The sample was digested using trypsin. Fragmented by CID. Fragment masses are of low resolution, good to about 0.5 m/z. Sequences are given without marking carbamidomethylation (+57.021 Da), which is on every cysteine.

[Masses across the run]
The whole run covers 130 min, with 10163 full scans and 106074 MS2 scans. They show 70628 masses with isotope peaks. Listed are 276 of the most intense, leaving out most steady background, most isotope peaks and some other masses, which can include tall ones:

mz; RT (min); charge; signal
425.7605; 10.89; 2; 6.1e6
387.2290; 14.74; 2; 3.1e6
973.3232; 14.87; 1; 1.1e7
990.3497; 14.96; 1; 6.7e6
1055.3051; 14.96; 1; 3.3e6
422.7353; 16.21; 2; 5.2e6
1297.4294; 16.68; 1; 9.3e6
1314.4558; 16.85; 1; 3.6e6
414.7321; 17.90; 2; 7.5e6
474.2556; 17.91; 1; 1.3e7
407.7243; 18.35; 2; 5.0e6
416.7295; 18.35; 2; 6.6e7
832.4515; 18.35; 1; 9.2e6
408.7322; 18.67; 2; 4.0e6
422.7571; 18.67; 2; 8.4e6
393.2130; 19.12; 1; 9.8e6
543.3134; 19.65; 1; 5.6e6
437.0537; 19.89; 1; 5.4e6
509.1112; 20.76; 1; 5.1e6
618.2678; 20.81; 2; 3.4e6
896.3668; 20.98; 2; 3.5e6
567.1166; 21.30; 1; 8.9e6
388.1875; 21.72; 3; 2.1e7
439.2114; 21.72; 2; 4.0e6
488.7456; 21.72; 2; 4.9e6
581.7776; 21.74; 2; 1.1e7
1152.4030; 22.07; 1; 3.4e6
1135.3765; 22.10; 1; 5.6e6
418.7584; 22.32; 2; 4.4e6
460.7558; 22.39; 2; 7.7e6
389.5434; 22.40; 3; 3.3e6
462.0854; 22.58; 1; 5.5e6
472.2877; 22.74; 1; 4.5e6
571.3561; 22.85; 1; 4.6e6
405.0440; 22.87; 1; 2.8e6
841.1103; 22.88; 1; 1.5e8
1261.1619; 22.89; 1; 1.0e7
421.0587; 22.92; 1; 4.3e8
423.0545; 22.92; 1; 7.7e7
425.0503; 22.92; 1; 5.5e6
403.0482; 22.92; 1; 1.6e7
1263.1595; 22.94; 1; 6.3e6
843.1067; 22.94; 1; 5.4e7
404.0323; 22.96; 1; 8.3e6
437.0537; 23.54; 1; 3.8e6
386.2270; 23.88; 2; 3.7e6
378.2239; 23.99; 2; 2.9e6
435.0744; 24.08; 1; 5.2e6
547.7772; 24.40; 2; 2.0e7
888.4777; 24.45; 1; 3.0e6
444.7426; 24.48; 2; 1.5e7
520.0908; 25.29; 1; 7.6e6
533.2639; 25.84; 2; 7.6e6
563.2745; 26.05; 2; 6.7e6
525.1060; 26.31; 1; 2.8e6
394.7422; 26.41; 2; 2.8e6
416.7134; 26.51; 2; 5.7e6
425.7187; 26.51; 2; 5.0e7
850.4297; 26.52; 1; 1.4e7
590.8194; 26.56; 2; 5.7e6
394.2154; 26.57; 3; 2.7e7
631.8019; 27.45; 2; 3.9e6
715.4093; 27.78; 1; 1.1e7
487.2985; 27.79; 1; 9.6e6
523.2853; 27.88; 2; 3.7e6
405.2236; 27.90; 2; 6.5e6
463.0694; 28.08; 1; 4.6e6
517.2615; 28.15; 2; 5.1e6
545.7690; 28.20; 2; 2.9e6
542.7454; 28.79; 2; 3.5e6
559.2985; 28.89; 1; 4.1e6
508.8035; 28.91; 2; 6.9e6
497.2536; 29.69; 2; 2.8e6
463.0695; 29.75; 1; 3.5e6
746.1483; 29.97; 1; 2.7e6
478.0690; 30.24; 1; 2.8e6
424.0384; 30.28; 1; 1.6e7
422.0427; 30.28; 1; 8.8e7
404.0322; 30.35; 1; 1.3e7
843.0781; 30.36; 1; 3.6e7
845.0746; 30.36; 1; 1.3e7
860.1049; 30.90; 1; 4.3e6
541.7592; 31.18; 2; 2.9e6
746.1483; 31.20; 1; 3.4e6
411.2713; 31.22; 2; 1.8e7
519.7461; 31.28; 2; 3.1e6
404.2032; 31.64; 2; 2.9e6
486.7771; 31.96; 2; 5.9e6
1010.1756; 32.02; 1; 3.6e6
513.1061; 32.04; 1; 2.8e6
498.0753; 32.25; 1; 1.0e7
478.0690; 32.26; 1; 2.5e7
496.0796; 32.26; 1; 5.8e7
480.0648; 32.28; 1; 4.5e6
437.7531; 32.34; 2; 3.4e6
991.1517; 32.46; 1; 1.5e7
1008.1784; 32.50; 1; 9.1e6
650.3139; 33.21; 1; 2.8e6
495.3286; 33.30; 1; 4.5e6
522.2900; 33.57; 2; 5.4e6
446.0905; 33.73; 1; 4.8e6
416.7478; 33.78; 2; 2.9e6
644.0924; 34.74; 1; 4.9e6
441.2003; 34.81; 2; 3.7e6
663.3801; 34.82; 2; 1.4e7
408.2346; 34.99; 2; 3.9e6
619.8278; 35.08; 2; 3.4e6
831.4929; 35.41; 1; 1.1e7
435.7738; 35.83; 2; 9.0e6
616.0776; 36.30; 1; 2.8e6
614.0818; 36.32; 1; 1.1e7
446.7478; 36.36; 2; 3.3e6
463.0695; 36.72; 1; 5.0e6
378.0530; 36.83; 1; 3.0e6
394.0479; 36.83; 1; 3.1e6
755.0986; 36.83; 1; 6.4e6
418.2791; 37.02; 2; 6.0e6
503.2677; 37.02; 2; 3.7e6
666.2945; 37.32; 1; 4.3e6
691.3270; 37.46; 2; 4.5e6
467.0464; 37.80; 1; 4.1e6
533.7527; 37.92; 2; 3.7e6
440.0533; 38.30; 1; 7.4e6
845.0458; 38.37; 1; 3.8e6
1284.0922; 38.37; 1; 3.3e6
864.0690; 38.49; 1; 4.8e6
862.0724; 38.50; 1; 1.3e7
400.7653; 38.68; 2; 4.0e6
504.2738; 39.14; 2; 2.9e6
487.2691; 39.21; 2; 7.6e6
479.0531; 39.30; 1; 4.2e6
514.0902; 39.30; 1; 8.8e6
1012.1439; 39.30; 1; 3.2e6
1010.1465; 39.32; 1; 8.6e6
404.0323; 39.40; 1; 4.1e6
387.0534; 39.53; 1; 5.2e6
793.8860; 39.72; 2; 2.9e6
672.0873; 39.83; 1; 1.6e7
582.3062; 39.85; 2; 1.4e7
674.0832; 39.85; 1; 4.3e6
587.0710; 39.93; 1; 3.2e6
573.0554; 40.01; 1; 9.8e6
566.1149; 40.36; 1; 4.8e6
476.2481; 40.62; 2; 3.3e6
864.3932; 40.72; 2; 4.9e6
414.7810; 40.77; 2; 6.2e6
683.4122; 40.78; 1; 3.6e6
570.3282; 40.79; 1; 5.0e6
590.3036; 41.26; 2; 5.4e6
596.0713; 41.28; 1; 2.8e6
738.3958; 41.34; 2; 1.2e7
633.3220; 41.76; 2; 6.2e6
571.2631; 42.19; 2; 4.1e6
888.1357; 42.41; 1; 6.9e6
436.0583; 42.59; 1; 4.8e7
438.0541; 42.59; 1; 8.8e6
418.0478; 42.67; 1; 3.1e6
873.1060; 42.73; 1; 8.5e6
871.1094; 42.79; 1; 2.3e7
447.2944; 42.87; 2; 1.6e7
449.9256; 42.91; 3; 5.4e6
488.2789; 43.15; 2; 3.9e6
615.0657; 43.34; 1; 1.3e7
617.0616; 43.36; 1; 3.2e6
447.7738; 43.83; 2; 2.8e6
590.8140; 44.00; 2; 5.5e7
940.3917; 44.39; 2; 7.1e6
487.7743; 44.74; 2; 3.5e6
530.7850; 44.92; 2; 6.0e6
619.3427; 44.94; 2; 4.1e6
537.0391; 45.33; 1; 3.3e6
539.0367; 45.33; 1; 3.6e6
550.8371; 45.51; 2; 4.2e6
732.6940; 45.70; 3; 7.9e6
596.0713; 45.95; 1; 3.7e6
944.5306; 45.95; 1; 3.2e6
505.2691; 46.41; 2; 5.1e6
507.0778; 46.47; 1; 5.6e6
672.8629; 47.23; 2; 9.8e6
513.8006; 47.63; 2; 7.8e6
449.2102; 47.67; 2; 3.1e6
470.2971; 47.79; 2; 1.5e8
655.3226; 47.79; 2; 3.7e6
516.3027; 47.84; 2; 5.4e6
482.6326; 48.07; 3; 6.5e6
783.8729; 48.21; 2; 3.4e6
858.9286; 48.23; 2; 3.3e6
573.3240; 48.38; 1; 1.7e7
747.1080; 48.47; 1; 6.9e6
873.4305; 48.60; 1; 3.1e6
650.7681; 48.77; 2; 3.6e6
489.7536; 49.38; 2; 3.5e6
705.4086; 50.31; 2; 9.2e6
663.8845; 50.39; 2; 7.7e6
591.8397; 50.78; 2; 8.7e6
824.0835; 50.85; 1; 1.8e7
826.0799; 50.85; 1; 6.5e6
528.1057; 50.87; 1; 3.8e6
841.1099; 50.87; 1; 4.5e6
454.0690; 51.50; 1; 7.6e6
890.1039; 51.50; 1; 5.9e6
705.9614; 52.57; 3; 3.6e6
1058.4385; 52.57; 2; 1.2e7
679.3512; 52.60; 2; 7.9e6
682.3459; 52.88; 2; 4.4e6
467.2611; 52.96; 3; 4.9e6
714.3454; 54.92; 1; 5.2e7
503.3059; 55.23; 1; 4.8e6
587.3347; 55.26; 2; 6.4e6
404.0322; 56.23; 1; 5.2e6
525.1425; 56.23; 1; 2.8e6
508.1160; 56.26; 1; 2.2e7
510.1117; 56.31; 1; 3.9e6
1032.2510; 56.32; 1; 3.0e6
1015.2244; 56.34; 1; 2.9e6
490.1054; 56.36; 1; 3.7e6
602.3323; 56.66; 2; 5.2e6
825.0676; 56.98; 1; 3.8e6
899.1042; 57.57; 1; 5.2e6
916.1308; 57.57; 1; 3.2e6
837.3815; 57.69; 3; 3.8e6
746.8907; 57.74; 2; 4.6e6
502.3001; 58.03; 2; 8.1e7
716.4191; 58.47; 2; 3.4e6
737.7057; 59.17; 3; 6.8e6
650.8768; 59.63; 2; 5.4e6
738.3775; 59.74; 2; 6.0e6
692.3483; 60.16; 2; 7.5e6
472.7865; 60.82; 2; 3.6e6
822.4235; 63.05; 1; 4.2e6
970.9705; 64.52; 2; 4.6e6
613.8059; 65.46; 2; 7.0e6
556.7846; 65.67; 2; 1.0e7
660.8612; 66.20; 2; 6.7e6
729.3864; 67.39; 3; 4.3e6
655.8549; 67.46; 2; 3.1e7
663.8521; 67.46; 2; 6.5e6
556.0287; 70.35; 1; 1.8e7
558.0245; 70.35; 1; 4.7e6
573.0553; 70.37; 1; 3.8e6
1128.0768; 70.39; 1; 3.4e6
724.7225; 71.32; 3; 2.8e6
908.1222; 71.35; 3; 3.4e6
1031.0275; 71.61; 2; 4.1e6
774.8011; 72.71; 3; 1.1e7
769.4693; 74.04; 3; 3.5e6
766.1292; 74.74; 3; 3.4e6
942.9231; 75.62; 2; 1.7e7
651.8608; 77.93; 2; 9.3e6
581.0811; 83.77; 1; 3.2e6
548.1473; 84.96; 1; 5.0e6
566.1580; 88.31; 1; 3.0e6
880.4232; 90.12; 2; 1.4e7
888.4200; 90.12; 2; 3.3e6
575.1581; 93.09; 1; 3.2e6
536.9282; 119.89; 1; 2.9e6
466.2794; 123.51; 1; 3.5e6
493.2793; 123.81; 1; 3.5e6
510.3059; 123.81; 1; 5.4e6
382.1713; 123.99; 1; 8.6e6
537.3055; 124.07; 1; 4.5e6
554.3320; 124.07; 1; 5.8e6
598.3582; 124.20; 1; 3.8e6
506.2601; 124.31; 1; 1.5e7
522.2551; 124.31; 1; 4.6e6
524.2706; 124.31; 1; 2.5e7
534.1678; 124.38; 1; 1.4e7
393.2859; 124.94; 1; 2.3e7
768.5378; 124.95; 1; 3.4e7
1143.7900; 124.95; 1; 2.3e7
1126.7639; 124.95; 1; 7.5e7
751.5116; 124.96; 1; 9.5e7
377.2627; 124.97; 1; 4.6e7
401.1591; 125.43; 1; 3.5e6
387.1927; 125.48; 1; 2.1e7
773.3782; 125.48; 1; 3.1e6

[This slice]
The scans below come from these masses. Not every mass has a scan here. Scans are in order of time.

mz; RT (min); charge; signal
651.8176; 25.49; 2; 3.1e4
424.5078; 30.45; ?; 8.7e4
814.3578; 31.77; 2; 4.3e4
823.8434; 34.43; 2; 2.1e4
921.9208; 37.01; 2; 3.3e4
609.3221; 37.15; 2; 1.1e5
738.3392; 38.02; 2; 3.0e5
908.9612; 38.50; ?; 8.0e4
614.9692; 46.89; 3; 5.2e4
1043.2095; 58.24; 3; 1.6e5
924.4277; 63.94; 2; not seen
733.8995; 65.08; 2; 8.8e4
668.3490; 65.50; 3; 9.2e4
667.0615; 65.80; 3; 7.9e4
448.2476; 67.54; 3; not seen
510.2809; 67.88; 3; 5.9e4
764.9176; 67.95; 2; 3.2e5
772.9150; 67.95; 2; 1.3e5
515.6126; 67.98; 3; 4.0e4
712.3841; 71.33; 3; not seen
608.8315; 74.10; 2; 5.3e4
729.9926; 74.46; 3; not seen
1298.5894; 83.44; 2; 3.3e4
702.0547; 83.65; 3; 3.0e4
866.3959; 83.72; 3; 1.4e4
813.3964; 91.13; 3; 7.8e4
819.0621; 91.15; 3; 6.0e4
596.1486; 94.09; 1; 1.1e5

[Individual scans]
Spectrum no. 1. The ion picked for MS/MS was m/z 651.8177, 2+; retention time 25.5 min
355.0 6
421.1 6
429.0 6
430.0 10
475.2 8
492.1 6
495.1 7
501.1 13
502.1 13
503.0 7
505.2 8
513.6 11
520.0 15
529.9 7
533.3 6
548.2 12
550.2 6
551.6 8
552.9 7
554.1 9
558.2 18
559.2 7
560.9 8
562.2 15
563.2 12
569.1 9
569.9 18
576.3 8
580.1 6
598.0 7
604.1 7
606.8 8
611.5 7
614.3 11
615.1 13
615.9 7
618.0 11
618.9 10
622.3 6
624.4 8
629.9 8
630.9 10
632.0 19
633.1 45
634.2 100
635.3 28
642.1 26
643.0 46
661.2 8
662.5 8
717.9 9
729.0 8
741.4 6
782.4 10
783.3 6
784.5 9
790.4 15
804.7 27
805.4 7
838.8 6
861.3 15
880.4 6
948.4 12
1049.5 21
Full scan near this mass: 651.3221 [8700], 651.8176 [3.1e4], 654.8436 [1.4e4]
Ranked matches: {"GPVTSAEVSQDGR": "99%"}
Labelled peaks: 475.2 y4; 562.2 y5; 643.0 p-H2O(2+); 661.2 y6; 741.4 b8; 790.4 y7; 861.3 y8; 948.4 y9; 1049.5 y10

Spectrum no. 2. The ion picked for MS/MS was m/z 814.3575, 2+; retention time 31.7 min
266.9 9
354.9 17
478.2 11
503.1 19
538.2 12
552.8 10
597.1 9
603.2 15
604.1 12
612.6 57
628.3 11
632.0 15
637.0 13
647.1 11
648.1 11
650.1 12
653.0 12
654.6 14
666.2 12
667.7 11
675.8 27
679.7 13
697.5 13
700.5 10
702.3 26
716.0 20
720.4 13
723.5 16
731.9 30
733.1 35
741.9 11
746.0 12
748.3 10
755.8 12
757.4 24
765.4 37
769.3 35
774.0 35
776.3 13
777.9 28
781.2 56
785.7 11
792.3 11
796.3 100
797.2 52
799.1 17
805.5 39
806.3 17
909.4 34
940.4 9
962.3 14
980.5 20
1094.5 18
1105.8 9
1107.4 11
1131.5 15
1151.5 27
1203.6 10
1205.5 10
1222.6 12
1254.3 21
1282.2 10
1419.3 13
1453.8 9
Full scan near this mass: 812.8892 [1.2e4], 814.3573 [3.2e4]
Ranked matches: {"GGYQAGNAQDYEAGAR": "99%"}
Labelled peaks: 503.1 y5; 666.2 y6; 675.8 y13(2+); 702.3 b8-NH3; 757.4 y14(2+); 781.2 y7; 805.5 p-H2O(2+); 909.4 y8; 962.3 b10; 980.5 y9; 1094.5 y10; 1107.4 b11-H2O; 1151.5 y11; 1205.5 y12-NH3; 1222.6 y12

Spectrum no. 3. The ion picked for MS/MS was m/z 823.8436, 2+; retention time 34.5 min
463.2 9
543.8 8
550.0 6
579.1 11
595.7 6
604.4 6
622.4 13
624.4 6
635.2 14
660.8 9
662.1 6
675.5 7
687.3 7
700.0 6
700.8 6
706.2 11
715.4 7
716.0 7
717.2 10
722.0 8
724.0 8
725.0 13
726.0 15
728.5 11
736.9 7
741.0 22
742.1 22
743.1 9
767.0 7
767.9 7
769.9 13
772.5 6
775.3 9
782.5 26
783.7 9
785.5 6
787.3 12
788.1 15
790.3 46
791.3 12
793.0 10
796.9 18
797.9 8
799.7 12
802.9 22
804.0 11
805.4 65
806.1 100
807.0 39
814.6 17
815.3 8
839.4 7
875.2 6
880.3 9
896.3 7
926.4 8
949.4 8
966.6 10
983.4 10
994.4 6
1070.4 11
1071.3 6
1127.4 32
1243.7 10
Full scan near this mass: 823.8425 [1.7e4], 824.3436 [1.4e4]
Ranked matches: {"SGGGGGFGSSGGFGDSGSGR": "90%"}
Labelled peaks: 463.2 y5; 635.2 y7; 782.5 y8; 783.7 y8 iso1; 790.3 b11-H2O; 791.3 b11-H2O iso1; 839.4 y9; 896.3 y10; 983.4 y11; 994.4 b13-H2O; 1070.4 y12; 1071.3 y12 iso1; 1127.4 y13

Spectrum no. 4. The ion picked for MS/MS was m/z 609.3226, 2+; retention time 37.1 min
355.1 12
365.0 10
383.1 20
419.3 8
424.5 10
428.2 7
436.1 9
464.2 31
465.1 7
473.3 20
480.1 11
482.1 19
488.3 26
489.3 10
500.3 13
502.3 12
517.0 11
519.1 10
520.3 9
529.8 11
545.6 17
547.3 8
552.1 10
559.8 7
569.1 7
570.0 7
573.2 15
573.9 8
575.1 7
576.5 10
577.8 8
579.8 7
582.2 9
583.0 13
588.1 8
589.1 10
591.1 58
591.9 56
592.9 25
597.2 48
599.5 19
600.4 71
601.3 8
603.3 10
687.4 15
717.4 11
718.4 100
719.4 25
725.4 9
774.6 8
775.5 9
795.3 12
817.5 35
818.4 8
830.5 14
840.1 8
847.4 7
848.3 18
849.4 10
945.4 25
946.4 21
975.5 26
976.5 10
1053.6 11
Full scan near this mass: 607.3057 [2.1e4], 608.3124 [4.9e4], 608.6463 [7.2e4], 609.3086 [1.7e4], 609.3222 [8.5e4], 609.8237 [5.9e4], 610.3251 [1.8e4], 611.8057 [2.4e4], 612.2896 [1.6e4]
Ranked matches: {"ELGTVDTNQLK": "99%"}
Labelled peaks: 488.3 y9(2+); 500.3 b5; 502.3 y4; 600.4 p-H2O(2+); 603.3 y5; 718.4 y6; 719.4 y6 iso1; 817.5 y7; 818.4 y7 iso1; 830.5 b8; 975.5 y9; 976.5 y9 iso1; 1053.6 b10-H2O

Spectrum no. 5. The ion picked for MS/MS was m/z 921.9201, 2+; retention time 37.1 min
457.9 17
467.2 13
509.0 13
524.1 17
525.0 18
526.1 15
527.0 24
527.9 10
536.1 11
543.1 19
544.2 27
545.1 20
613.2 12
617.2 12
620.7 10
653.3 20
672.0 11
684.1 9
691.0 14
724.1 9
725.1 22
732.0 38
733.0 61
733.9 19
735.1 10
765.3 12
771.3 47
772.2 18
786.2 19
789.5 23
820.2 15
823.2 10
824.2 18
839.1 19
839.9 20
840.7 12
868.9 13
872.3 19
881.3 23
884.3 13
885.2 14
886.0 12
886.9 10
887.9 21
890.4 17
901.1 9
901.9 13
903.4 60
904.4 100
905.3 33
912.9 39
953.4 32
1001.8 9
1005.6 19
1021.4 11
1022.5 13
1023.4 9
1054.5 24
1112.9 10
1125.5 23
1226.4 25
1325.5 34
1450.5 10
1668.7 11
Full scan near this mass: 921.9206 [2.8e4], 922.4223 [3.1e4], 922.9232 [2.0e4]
Ranked matches: {"STETVVTATGNEGEYER": "99%"}
Labelled peaks: 467.2 y3; 617.2 b6; 653.3 y5; 765.3 y6-NH3; 771.3 b8-H2O; 772.2 b8-H2O iso1; 789.5 b8; 872.3 b9-H2O; 890.4 b9; 912.9 p-H2O(2+); 953.4 y8; 1054.5 y9; 1125.5 y10; 1226.4 y11; 1325.5 y12; 1668.7 b16

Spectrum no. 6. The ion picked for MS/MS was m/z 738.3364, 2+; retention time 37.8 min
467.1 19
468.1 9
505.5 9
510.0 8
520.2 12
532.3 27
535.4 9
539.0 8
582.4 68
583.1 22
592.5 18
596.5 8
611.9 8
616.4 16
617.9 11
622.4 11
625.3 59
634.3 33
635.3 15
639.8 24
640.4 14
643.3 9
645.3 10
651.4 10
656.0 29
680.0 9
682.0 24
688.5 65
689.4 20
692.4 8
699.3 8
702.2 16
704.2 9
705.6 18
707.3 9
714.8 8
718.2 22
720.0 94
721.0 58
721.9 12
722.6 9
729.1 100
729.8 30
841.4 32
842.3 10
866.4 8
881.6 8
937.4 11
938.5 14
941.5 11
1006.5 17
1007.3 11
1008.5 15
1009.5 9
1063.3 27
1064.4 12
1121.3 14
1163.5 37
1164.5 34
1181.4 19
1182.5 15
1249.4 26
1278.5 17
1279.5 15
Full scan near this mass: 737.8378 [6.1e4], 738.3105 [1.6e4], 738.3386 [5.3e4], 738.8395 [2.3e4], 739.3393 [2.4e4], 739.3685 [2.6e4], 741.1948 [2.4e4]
Ranked matches: {"LLGEGPDSGDGAMEK": "75%"}
Labelled peaks: 532.3 y11(2+); 539.0 a6; 625.3 y13(2+); 682.0 y14(2+); 707.3 y7; 729.1 p-H2O(2+); 941.5 b10; 1006.5 y10; 1007.3 y10 iso1; 1063.3 y11; 1064.4 y11 iso1; 1249.4 y13

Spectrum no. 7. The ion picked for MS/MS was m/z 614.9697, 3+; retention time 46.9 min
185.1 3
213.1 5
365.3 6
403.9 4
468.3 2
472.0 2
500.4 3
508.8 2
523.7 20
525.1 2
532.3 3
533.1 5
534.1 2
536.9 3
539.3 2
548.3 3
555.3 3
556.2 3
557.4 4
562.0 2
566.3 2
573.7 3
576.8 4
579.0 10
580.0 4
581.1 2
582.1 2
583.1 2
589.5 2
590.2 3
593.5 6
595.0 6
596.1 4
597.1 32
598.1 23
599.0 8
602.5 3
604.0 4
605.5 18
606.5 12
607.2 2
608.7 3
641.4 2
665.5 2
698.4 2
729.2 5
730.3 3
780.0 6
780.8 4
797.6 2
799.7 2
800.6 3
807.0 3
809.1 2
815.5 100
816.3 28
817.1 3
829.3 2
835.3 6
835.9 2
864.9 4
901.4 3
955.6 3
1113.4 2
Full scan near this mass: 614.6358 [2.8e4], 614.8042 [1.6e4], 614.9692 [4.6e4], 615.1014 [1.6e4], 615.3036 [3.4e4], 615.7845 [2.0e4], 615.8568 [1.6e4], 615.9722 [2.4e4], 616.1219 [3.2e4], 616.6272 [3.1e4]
Ranked matches: {"LVAYDHLEGDPGLEEGK isolated at M+1": "99%"}
Labelled peaks: 213.1 b2; 597.1 b11-H2O(2+); 605.5 b11(2+); 729.2 y7; 730.3 y7 iso1; 780.0 y14(2+); 815.5 y15(2+); 864.9 y16(2+); 901.4 y9; 1113.4 b10

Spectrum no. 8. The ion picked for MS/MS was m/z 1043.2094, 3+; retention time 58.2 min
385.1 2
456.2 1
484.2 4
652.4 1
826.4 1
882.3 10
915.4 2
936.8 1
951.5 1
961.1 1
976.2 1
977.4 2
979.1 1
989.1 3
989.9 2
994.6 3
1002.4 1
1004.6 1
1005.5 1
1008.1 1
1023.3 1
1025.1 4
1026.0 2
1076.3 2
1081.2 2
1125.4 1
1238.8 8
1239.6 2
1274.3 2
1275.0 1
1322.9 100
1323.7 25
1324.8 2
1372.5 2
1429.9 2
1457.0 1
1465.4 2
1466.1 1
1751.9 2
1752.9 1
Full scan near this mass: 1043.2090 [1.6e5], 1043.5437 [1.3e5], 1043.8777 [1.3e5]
Ranked matches: {"VVADVPAPEVAAAADPVVETTAEPAAGDAKPAK": "90%"}
Labelled peaks: 385.1 b4; 484.2 b5; 882.3 y28(3+); 1076.3 y23(2+); 1238.8 y26(2+); 1322.9 y28(2+); 1372.5 y29(2+); 1465.4 y31(2+); 1751.9 y18; 1752.9 y18 iso1

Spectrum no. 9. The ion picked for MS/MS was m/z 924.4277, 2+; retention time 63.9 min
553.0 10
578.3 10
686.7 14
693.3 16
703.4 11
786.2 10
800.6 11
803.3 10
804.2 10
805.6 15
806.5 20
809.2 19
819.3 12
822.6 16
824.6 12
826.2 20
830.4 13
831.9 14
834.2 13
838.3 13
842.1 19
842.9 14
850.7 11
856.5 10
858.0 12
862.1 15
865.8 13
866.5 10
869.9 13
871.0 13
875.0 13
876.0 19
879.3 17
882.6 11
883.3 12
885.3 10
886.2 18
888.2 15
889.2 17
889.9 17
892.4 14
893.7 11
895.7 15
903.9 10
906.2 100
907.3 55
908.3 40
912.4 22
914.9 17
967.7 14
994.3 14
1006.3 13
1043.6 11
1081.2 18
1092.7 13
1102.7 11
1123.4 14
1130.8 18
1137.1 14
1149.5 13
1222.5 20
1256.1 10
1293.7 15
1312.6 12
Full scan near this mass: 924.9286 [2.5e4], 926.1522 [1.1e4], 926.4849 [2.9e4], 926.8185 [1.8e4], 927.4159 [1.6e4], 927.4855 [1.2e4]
Ranked matches: {"DLVNIAVEDSVDSDDGGK": "90%"}
Labelled peaks: 578.3 y6; 693.3 y7; 879.3 y9; 994.3 y10; 1123.4 y11; 1222.5 y12; 1293.7 y13

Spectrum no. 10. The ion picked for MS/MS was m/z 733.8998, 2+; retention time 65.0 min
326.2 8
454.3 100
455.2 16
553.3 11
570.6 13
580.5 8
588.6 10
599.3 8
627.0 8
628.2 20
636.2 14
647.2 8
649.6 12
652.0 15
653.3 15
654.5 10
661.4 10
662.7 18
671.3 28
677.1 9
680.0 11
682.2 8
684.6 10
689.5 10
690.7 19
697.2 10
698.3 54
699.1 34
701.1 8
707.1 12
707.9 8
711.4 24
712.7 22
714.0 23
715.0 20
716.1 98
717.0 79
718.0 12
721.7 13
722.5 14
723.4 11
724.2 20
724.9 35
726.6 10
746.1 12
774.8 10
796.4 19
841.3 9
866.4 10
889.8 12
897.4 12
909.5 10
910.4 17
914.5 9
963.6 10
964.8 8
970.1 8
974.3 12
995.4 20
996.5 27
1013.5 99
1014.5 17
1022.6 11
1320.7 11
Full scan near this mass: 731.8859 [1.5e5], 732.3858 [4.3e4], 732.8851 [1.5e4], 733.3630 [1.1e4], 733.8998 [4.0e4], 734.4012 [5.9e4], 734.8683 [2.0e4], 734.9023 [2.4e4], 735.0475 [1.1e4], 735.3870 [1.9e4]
Ranked matches: {"SPMELINEVPPIK": "99%"}
Labelled peaks: 454.3 y4; 455.2 y4 iso1; 553.3 y5; 671.3 b6; 682.2 y6; 690.7 y12(2+); 724.9 p-H2O(2+); 796.4 y7; 897.4 b8-NH3; 909.5 y8; 914.5 b8; 996.5 b9-NH3; 1013.5 b9; 1014.5 b9 iso1; 1022.6 y9; 1320.7 b12

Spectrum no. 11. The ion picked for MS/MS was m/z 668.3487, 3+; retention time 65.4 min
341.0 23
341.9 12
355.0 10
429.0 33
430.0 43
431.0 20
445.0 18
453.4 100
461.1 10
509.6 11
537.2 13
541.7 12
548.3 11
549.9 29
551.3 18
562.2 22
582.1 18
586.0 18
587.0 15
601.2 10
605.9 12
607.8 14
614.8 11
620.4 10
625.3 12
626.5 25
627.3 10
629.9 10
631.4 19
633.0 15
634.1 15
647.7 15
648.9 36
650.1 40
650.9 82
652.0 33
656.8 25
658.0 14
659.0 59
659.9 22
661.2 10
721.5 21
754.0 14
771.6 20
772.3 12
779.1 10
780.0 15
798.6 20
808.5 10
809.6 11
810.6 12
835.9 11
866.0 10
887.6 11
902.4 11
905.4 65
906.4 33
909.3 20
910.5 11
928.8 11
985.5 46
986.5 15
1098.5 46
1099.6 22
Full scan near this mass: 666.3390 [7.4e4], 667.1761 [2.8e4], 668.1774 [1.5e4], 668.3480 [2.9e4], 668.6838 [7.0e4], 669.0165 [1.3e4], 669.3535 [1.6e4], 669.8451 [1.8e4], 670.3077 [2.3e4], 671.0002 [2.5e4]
Ranked matches: {"IAAAVAEETELPFVTAENK": "90%"}
Labelled peaks: 429.0 b9(2+); 453.4 y8(2+); 549.9 b11(2+); 562.2 y5; 661.2 y6; 721.5 b14(2+); 754.0 y13(2+); 808.5 y7; 905.4 y8; 906.4 y8 iso1; 985.5 b10; 986.5 b10 iso1; 1098.5 b11; 1099.6 b11 iso1

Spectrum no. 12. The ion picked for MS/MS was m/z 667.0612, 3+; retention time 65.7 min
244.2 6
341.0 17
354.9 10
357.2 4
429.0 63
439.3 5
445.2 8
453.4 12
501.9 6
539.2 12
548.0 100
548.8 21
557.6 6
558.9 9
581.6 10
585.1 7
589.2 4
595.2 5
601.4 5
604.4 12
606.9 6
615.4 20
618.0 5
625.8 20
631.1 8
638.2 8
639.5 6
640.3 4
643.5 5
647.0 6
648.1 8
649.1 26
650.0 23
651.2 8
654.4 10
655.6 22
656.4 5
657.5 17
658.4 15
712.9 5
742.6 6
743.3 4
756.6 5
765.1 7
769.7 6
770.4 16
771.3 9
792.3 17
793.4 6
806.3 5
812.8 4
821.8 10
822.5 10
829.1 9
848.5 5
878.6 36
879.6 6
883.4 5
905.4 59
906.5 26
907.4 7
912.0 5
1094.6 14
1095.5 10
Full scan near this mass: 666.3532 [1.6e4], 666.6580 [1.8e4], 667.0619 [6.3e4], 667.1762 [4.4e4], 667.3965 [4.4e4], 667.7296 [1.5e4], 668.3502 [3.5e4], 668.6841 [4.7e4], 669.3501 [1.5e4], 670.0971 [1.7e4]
Ranked matches: {"GVTIAHGGVIPNINSVLLPK": "50%", "GVTIAHGGVLPNINSVLLPK": "50%"}
Labelled peaks (best match): 244.2 y2; 357.2 y3; 453.4 b10(2+); 501.9 b11(2+); 548.0 y10(2+); 558.9 b12(2+); 581.6 y17(3+); 604.4 y11(2+); 615.4 b13(2+); 648.1 y19(3+); 654.4 y12(2+); 770.4 y7; 771.3 y7 iso1; 792.3 b9; 793.4 b9 iso1; 821.8 b17(2+); 878.6 b18(2+); 883.4 y8; 905.4 b10; 906.5 b10 iso1; 1094.6 y10; 1095.5 y10 iso1

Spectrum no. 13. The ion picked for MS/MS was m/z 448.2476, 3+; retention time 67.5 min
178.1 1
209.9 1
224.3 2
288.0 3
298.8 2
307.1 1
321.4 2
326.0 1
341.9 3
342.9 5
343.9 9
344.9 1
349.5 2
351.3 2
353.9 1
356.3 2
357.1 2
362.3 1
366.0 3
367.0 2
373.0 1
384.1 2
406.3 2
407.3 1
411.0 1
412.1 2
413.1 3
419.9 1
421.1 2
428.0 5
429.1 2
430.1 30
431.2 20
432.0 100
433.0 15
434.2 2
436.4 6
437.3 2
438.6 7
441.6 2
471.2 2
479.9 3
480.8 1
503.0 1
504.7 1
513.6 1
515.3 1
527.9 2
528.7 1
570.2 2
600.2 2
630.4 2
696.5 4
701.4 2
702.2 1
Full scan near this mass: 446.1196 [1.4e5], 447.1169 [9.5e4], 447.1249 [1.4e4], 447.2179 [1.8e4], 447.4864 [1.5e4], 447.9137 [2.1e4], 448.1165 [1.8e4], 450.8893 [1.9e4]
Ranked matches: {"AALQWAADNLLR isolated at M+1": "90%"}
Labelled peaks: 351.3 y6(2+); 384.1 b4; 479.9 y8(2+); 527.9 b10(2+); 570.2 b5; 600.2 y10(2+)

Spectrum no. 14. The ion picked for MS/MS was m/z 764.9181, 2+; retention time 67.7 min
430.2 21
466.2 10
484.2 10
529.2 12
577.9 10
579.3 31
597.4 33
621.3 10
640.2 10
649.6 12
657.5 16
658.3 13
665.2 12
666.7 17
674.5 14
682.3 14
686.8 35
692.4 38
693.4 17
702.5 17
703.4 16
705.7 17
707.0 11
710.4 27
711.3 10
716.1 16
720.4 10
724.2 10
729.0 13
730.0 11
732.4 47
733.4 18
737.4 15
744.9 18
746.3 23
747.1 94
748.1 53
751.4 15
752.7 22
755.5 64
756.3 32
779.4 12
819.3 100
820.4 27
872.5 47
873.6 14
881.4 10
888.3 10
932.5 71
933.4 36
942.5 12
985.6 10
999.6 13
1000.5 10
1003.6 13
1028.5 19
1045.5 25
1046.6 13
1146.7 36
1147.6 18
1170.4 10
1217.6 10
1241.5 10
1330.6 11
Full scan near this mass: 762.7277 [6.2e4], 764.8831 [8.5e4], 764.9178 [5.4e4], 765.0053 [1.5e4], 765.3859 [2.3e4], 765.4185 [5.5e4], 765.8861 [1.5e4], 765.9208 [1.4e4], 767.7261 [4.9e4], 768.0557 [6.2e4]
Ranked matches: {"PTLATILSPEVMEK": "99%"}
Labelled peaks: 466.2 b5-H2O; 484.2 b5; 579.3 b6-H2O; 597.4 b6; 692.4 b7-H2O; 693.4 b7-H2O iso1; 710.4 b7; 711.3 b7 iso1; 732.4 y6; 733.4 y6 iso1; 755.5 p-H2O(2+); 779.4 b8-H2O; 819.3 y7; 820.4 y7 iso1; 932.5 y8; 933.4 y8 iso1; 1028.5 y9-NH3; 1045.5 y9; 1046.6 y9 iso1; 1146.7 y10; 1147.6 y10 iso1; 1217.6 y11; 1330.6 y12

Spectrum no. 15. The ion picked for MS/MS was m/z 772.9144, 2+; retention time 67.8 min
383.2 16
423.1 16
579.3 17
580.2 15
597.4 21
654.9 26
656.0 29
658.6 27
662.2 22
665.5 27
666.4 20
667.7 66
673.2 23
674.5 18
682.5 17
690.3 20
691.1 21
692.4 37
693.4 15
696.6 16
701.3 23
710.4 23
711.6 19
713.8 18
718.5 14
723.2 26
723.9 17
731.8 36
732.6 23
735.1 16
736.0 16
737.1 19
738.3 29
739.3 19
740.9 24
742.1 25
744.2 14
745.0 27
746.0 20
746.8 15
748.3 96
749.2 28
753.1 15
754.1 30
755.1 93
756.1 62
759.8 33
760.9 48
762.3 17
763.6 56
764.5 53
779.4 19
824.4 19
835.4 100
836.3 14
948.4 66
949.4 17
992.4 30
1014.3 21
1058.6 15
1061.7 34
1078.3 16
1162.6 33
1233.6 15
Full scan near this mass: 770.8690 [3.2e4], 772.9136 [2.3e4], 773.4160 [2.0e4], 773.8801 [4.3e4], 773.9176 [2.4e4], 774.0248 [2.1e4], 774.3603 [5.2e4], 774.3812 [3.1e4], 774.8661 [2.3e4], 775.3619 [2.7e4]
Relative to scan 14, this peptide measures about 15.99 Da heavier. Recurring here: that scan's b6 and b7. Moved by the same mass: that scan's y6 to 748.3, y7 to 835.4, y8 to 948.4, y9 to 1061.7, y10 to 1162.6.
Ranked matches: {"PTLATILSPEVM(ox)EK": "99%"}
Labelled peaks: 383.2 b4; 423.1 y3; 579.3 b6-H2O; 597.4 b6; 692.4 b7-H2O; 693.4 b7-H2O iso1; 710.4 b7; 748.3 y6; 749.2 y6 iso1; 763.6 p-H2O(2+); 779.4 b8-H2O; 835.4 y7; 836.3 y7 iso1; 948.4 y8; 949.4 y8 iso1; 1061.7 y9; 1162.6 y10; 1233.6 y11

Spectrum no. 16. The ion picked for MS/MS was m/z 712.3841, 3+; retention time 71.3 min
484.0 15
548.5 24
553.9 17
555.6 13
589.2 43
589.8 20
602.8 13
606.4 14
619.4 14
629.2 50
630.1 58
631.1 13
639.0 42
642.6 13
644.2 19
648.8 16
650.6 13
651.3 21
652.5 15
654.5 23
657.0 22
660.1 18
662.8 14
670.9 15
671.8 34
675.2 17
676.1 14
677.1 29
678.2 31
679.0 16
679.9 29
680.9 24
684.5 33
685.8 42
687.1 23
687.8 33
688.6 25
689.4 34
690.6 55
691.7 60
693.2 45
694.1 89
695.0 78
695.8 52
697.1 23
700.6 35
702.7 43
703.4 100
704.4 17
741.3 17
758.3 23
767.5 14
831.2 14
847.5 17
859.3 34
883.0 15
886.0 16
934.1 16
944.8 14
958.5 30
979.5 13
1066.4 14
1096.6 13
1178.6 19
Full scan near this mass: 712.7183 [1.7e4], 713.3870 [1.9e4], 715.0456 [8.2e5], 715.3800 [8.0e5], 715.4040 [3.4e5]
Ranked matches: {"QEILAVLGPNAAVTEPDLER": "90%"}
Labelled peaks: 553.9 b11(2+); 589.2 b12(2+); 629.2 y5; 639.0 b13(2+); 689.4 b14(2+); 741.3 y14(2+) or y6-NH3; 758.3 y6; 767.5 b7; 859.3 y7; 883.0 y17(2+); 958.5 y8

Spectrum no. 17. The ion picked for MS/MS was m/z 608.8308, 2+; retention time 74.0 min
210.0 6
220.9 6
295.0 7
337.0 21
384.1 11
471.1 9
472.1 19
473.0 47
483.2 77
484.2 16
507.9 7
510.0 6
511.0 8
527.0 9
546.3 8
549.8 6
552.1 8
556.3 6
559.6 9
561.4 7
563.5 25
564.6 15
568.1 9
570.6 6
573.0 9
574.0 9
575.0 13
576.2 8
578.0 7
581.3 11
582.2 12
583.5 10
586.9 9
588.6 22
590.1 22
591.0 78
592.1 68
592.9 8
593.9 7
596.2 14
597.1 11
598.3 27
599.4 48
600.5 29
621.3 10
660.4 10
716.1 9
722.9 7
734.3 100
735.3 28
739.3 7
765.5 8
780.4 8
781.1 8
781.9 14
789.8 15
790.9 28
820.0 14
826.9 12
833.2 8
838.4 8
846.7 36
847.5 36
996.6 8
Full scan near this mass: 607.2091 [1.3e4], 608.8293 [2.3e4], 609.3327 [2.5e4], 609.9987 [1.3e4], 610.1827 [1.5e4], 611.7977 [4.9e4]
Ranked matches: {"AVAAAVLPFGVDS": "85%"}
Labelled peaks: 220.9 y2; 295.0 b4-H2O; 384.1 b5; 483.2 b6; 484.2 b6 iso1; 596.2 b7; 599.4 p-H2O(2+); 621.3 y6; 734.3 y7; 735.3 y7 iso1; 833.2 y8; 996.6 b11

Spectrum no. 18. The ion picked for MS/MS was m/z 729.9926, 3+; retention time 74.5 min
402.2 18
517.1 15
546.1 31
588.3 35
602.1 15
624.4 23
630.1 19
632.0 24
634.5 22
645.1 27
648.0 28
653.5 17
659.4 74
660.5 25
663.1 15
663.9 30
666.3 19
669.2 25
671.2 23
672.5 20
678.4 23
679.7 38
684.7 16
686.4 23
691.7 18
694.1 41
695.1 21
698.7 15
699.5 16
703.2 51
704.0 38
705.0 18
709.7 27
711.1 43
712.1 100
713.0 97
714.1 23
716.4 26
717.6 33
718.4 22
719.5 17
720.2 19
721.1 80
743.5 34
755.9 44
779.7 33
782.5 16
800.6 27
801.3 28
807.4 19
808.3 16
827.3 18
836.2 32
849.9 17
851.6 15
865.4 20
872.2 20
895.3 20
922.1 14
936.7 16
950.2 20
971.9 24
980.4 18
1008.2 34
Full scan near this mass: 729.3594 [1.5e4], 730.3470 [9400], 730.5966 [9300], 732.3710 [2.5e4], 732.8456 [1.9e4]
Ranked matches: {"(ac)-MDGGGDGAQGLEEQAAAAAEAAR": "99%"}
Labelled peaks: 517.1 y5; 588.3 y6; 630.1 b13(2+); 659.4 y7; 660.5 y7 iso1; 679.7 y14(2+); 694.1 b14(2+); 703.2 b8; 743.5 y15(2+); 801.3 y9; 807.4 y17(2+); 836.2 b18(2+); 872.2 b19(2+); 922.1 y20(2+); 936.7 b20(2+); 971.9 b21(2+); 1008.2 y22(2+)

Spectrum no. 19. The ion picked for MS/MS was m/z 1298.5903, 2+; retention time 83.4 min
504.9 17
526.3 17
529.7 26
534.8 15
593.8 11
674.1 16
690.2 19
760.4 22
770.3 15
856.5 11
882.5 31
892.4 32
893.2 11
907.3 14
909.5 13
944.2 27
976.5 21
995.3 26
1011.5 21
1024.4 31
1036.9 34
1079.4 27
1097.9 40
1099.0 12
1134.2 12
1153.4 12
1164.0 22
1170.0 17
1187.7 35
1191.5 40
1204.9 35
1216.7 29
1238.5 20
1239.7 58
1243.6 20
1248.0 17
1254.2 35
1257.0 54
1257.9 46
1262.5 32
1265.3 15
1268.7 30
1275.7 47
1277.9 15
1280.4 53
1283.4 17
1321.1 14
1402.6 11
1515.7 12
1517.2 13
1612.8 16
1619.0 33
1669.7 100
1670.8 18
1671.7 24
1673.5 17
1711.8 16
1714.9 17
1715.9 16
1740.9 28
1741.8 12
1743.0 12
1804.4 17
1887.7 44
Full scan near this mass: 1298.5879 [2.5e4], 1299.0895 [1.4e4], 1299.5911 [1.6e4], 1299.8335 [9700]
Ranked matches: {"TNSDGSFFAGPLYEDIGYEVEASK": "90%"}
Labelled peaks: 856.5 b8; 882.5 y8; 909.5 b9-H2O; 995.3 y9; 1191.5 y22(2+); 1239.7 y11; 1248.0 y23(2+); 1402.6 y12; 1515.7 y13; 1612.8 y14; 1669.7 y15; 1670.8 y15 iso1; 1714.9 b16; 1715.9 b16 iso1; 1740.9 y16; 1741.8 y16 iso1; 1887.7 y17

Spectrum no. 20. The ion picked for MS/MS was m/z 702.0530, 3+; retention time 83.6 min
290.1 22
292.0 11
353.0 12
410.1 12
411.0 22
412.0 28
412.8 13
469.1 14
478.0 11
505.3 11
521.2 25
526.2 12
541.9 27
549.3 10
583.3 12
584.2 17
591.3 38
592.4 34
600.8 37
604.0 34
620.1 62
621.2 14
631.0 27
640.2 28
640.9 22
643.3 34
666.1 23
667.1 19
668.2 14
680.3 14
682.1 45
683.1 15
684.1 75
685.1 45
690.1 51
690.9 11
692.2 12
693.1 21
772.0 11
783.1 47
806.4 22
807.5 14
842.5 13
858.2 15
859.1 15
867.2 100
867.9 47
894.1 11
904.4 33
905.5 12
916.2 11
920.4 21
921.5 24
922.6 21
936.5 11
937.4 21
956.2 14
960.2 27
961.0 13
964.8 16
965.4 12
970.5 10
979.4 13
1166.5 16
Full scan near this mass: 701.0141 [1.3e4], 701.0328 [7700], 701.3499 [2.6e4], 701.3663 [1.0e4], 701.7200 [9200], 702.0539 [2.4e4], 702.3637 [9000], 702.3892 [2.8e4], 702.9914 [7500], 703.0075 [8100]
Ranked matches: {"LASVPSLTGSAISLVSVM(ox)QAR isolated at M+1": "40%"}
Labelled peaks: 521.2 y4; 549.3 b12(2+); 620.1 y5; 621.2 y5 iso1; 690.1 b15-H2O(2+); 783.1 b17-H2O(2+); 806.4 y7; 807.5 y7 iso1; 867.2 y17(2+); 956.2 b20-H2O(2+); 960.2 y19(2+)

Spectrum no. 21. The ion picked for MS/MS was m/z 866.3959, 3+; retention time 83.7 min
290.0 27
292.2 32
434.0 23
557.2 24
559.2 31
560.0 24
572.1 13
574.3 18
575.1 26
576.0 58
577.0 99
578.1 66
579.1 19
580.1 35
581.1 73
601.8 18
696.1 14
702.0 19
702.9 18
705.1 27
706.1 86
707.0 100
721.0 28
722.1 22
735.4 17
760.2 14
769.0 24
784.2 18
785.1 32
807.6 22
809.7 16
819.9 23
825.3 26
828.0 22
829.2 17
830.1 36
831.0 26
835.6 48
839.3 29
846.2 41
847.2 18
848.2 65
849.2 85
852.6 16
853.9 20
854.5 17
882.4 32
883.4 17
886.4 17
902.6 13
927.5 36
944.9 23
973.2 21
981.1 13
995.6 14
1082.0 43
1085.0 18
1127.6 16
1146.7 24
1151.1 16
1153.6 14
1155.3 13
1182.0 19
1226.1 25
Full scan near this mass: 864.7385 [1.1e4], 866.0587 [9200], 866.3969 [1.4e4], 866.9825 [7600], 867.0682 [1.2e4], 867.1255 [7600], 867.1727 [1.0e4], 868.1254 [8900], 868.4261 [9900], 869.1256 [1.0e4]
Ranked matches: {"TNSDGSFFAGPLYEDIGYEVEASK isolated at M+1": "90%"}
Labelled peaks: 702.0 y12(2+); 825.3 y7; 835.6 y15(2+); 839.3 b8-NH3; 882.4 y8; 883.4 y8 iso1; 886.4 b17(2+); 927.5 b9; 944.9 y17(2+); 995.6 y9; 1082.0 b20(2+); 1146.7 b21(2+); 1182.0 b22(2+) or y22-H2O(2+)

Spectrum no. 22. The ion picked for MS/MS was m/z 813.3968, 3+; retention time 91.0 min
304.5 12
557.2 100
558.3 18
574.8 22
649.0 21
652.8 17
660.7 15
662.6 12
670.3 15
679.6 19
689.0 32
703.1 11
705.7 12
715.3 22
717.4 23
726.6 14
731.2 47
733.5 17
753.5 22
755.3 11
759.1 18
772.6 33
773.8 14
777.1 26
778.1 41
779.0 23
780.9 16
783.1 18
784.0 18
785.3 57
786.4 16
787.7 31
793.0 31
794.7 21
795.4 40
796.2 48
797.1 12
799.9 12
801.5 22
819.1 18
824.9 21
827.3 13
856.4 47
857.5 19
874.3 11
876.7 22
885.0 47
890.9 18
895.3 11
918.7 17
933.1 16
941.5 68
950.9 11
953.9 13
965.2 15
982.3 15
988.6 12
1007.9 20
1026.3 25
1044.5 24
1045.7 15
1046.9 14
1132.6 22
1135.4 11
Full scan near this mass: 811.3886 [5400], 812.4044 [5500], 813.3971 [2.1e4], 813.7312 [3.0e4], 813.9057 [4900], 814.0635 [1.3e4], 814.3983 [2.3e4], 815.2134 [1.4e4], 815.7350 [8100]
Ranked matches: {"VDKETMDMLAFLGMADLPGVER": "99%"}
Labelled peaks: 557.2 y5; 558.3 y5 iso1; 652.8 y12(2+); 670.3 y6; 717.4 b13-H2O(2+); 726.6 b13(2+); 785.3 y7; 786.4 y7 iso1; 827.3 b15(2+); 856.4 y8; 857.5 y8 iso1; 885.0 b16(2+); 941.5 b17(2+); 1044.5 y10; 1132.6 b21(2+)

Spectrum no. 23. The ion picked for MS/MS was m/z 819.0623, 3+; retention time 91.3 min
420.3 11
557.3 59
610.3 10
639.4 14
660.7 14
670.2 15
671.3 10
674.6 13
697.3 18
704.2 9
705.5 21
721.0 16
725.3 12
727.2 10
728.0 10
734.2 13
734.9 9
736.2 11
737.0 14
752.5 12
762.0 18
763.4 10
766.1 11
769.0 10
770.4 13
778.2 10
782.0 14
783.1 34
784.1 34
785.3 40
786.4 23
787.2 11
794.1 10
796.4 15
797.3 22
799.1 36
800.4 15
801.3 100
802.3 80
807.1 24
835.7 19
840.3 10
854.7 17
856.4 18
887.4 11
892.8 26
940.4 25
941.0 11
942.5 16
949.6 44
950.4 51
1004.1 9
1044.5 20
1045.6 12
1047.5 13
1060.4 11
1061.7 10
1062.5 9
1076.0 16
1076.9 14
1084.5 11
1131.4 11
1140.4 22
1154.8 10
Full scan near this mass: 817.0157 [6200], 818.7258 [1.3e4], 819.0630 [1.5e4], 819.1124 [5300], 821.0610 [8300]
Ranked matches: {"VDKETMDMLAFLGM(ox)ADLPGVER isolated at M+1": "40%", "VDKETMDM(ox)LAFLGMADLPGVER isolated at M+1": "35%", "VDKETM(ox)DMLAFLGMADLPGVER isolated at M+1": "20%"}
Labelled peaks (best match): 557.3 y5; 670.2 y6; 704.2 b6; 785.3 y7; 786.4 y7 iso1; 801.3 b7-H2O; 835.7 b15(2+); 856.4 y8; 949.6 b17(2+); 950.4 b8; 1060.4 y10; 1076.0 b20(2+)

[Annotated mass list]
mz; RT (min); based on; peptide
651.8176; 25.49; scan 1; GPVTSAEVSQDGR
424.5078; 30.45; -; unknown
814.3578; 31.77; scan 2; GGYQAGNAQDYEAGAR
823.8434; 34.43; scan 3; SGGGGGFGSSGGFGDSGSGR
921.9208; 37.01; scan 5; STETVVTATGNEGEYER
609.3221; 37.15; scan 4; ELGTVDTNQLK
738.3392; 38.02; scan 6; LLGEGPDSGDGAMEK (uncertain)
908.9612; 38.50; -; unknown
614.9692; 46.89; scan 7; LVAYDHLEGDPGLEEGK isolated at M+1
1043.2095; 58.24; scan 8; VVADVPAPEVAAAADPVVETTAEPAAGDAKPAK
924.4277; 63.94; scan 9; DLVNIAVEDSVDSDDGGK
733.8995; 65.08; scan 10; SPMELINEVPPIK
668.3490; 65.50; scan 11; IAAAVAEETELPFVTAENK
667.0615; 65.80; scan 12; GVTIAHGGVIPNINSVLLPK (I or L uncertain)
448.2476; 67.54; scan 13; AALQWAADNLLR isolated at M+1
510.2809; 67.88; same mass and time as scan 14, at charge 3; PTLATILSPEVMEK
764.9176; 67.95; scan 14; PTLATILSPEVMEK
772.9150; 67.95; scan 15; PTLATILSPEVM(ox)EK
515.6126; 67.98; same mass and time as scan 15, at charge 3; PTLATILSPEVM(ox)EK
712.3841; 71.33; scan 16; QEILAVLGPNAAVTEPDLER
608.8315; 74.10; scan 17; AVAAAVLPFGVDS
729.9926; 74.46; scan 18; (ac)-MDGGGDGAQGLEEQAAAAAEAAR
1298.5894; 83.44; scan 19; TNSDGSFFAGPLYEDIGYEVEASK
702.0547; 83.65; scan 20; LASVPSLTGSAISLVSVM(ox)QAR isolated at M+1 (only a guess)
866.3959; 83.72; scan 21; TNSDGSFFAGPLYEDIGYEVEASK isolated at M+1
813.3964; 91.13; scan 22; VDKETMDMLAFLGMADLPGVER
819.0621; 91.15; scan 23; VDKETMDMLAFLGM(ox)ADLPGVER isolated at M+1 (site uncertain)
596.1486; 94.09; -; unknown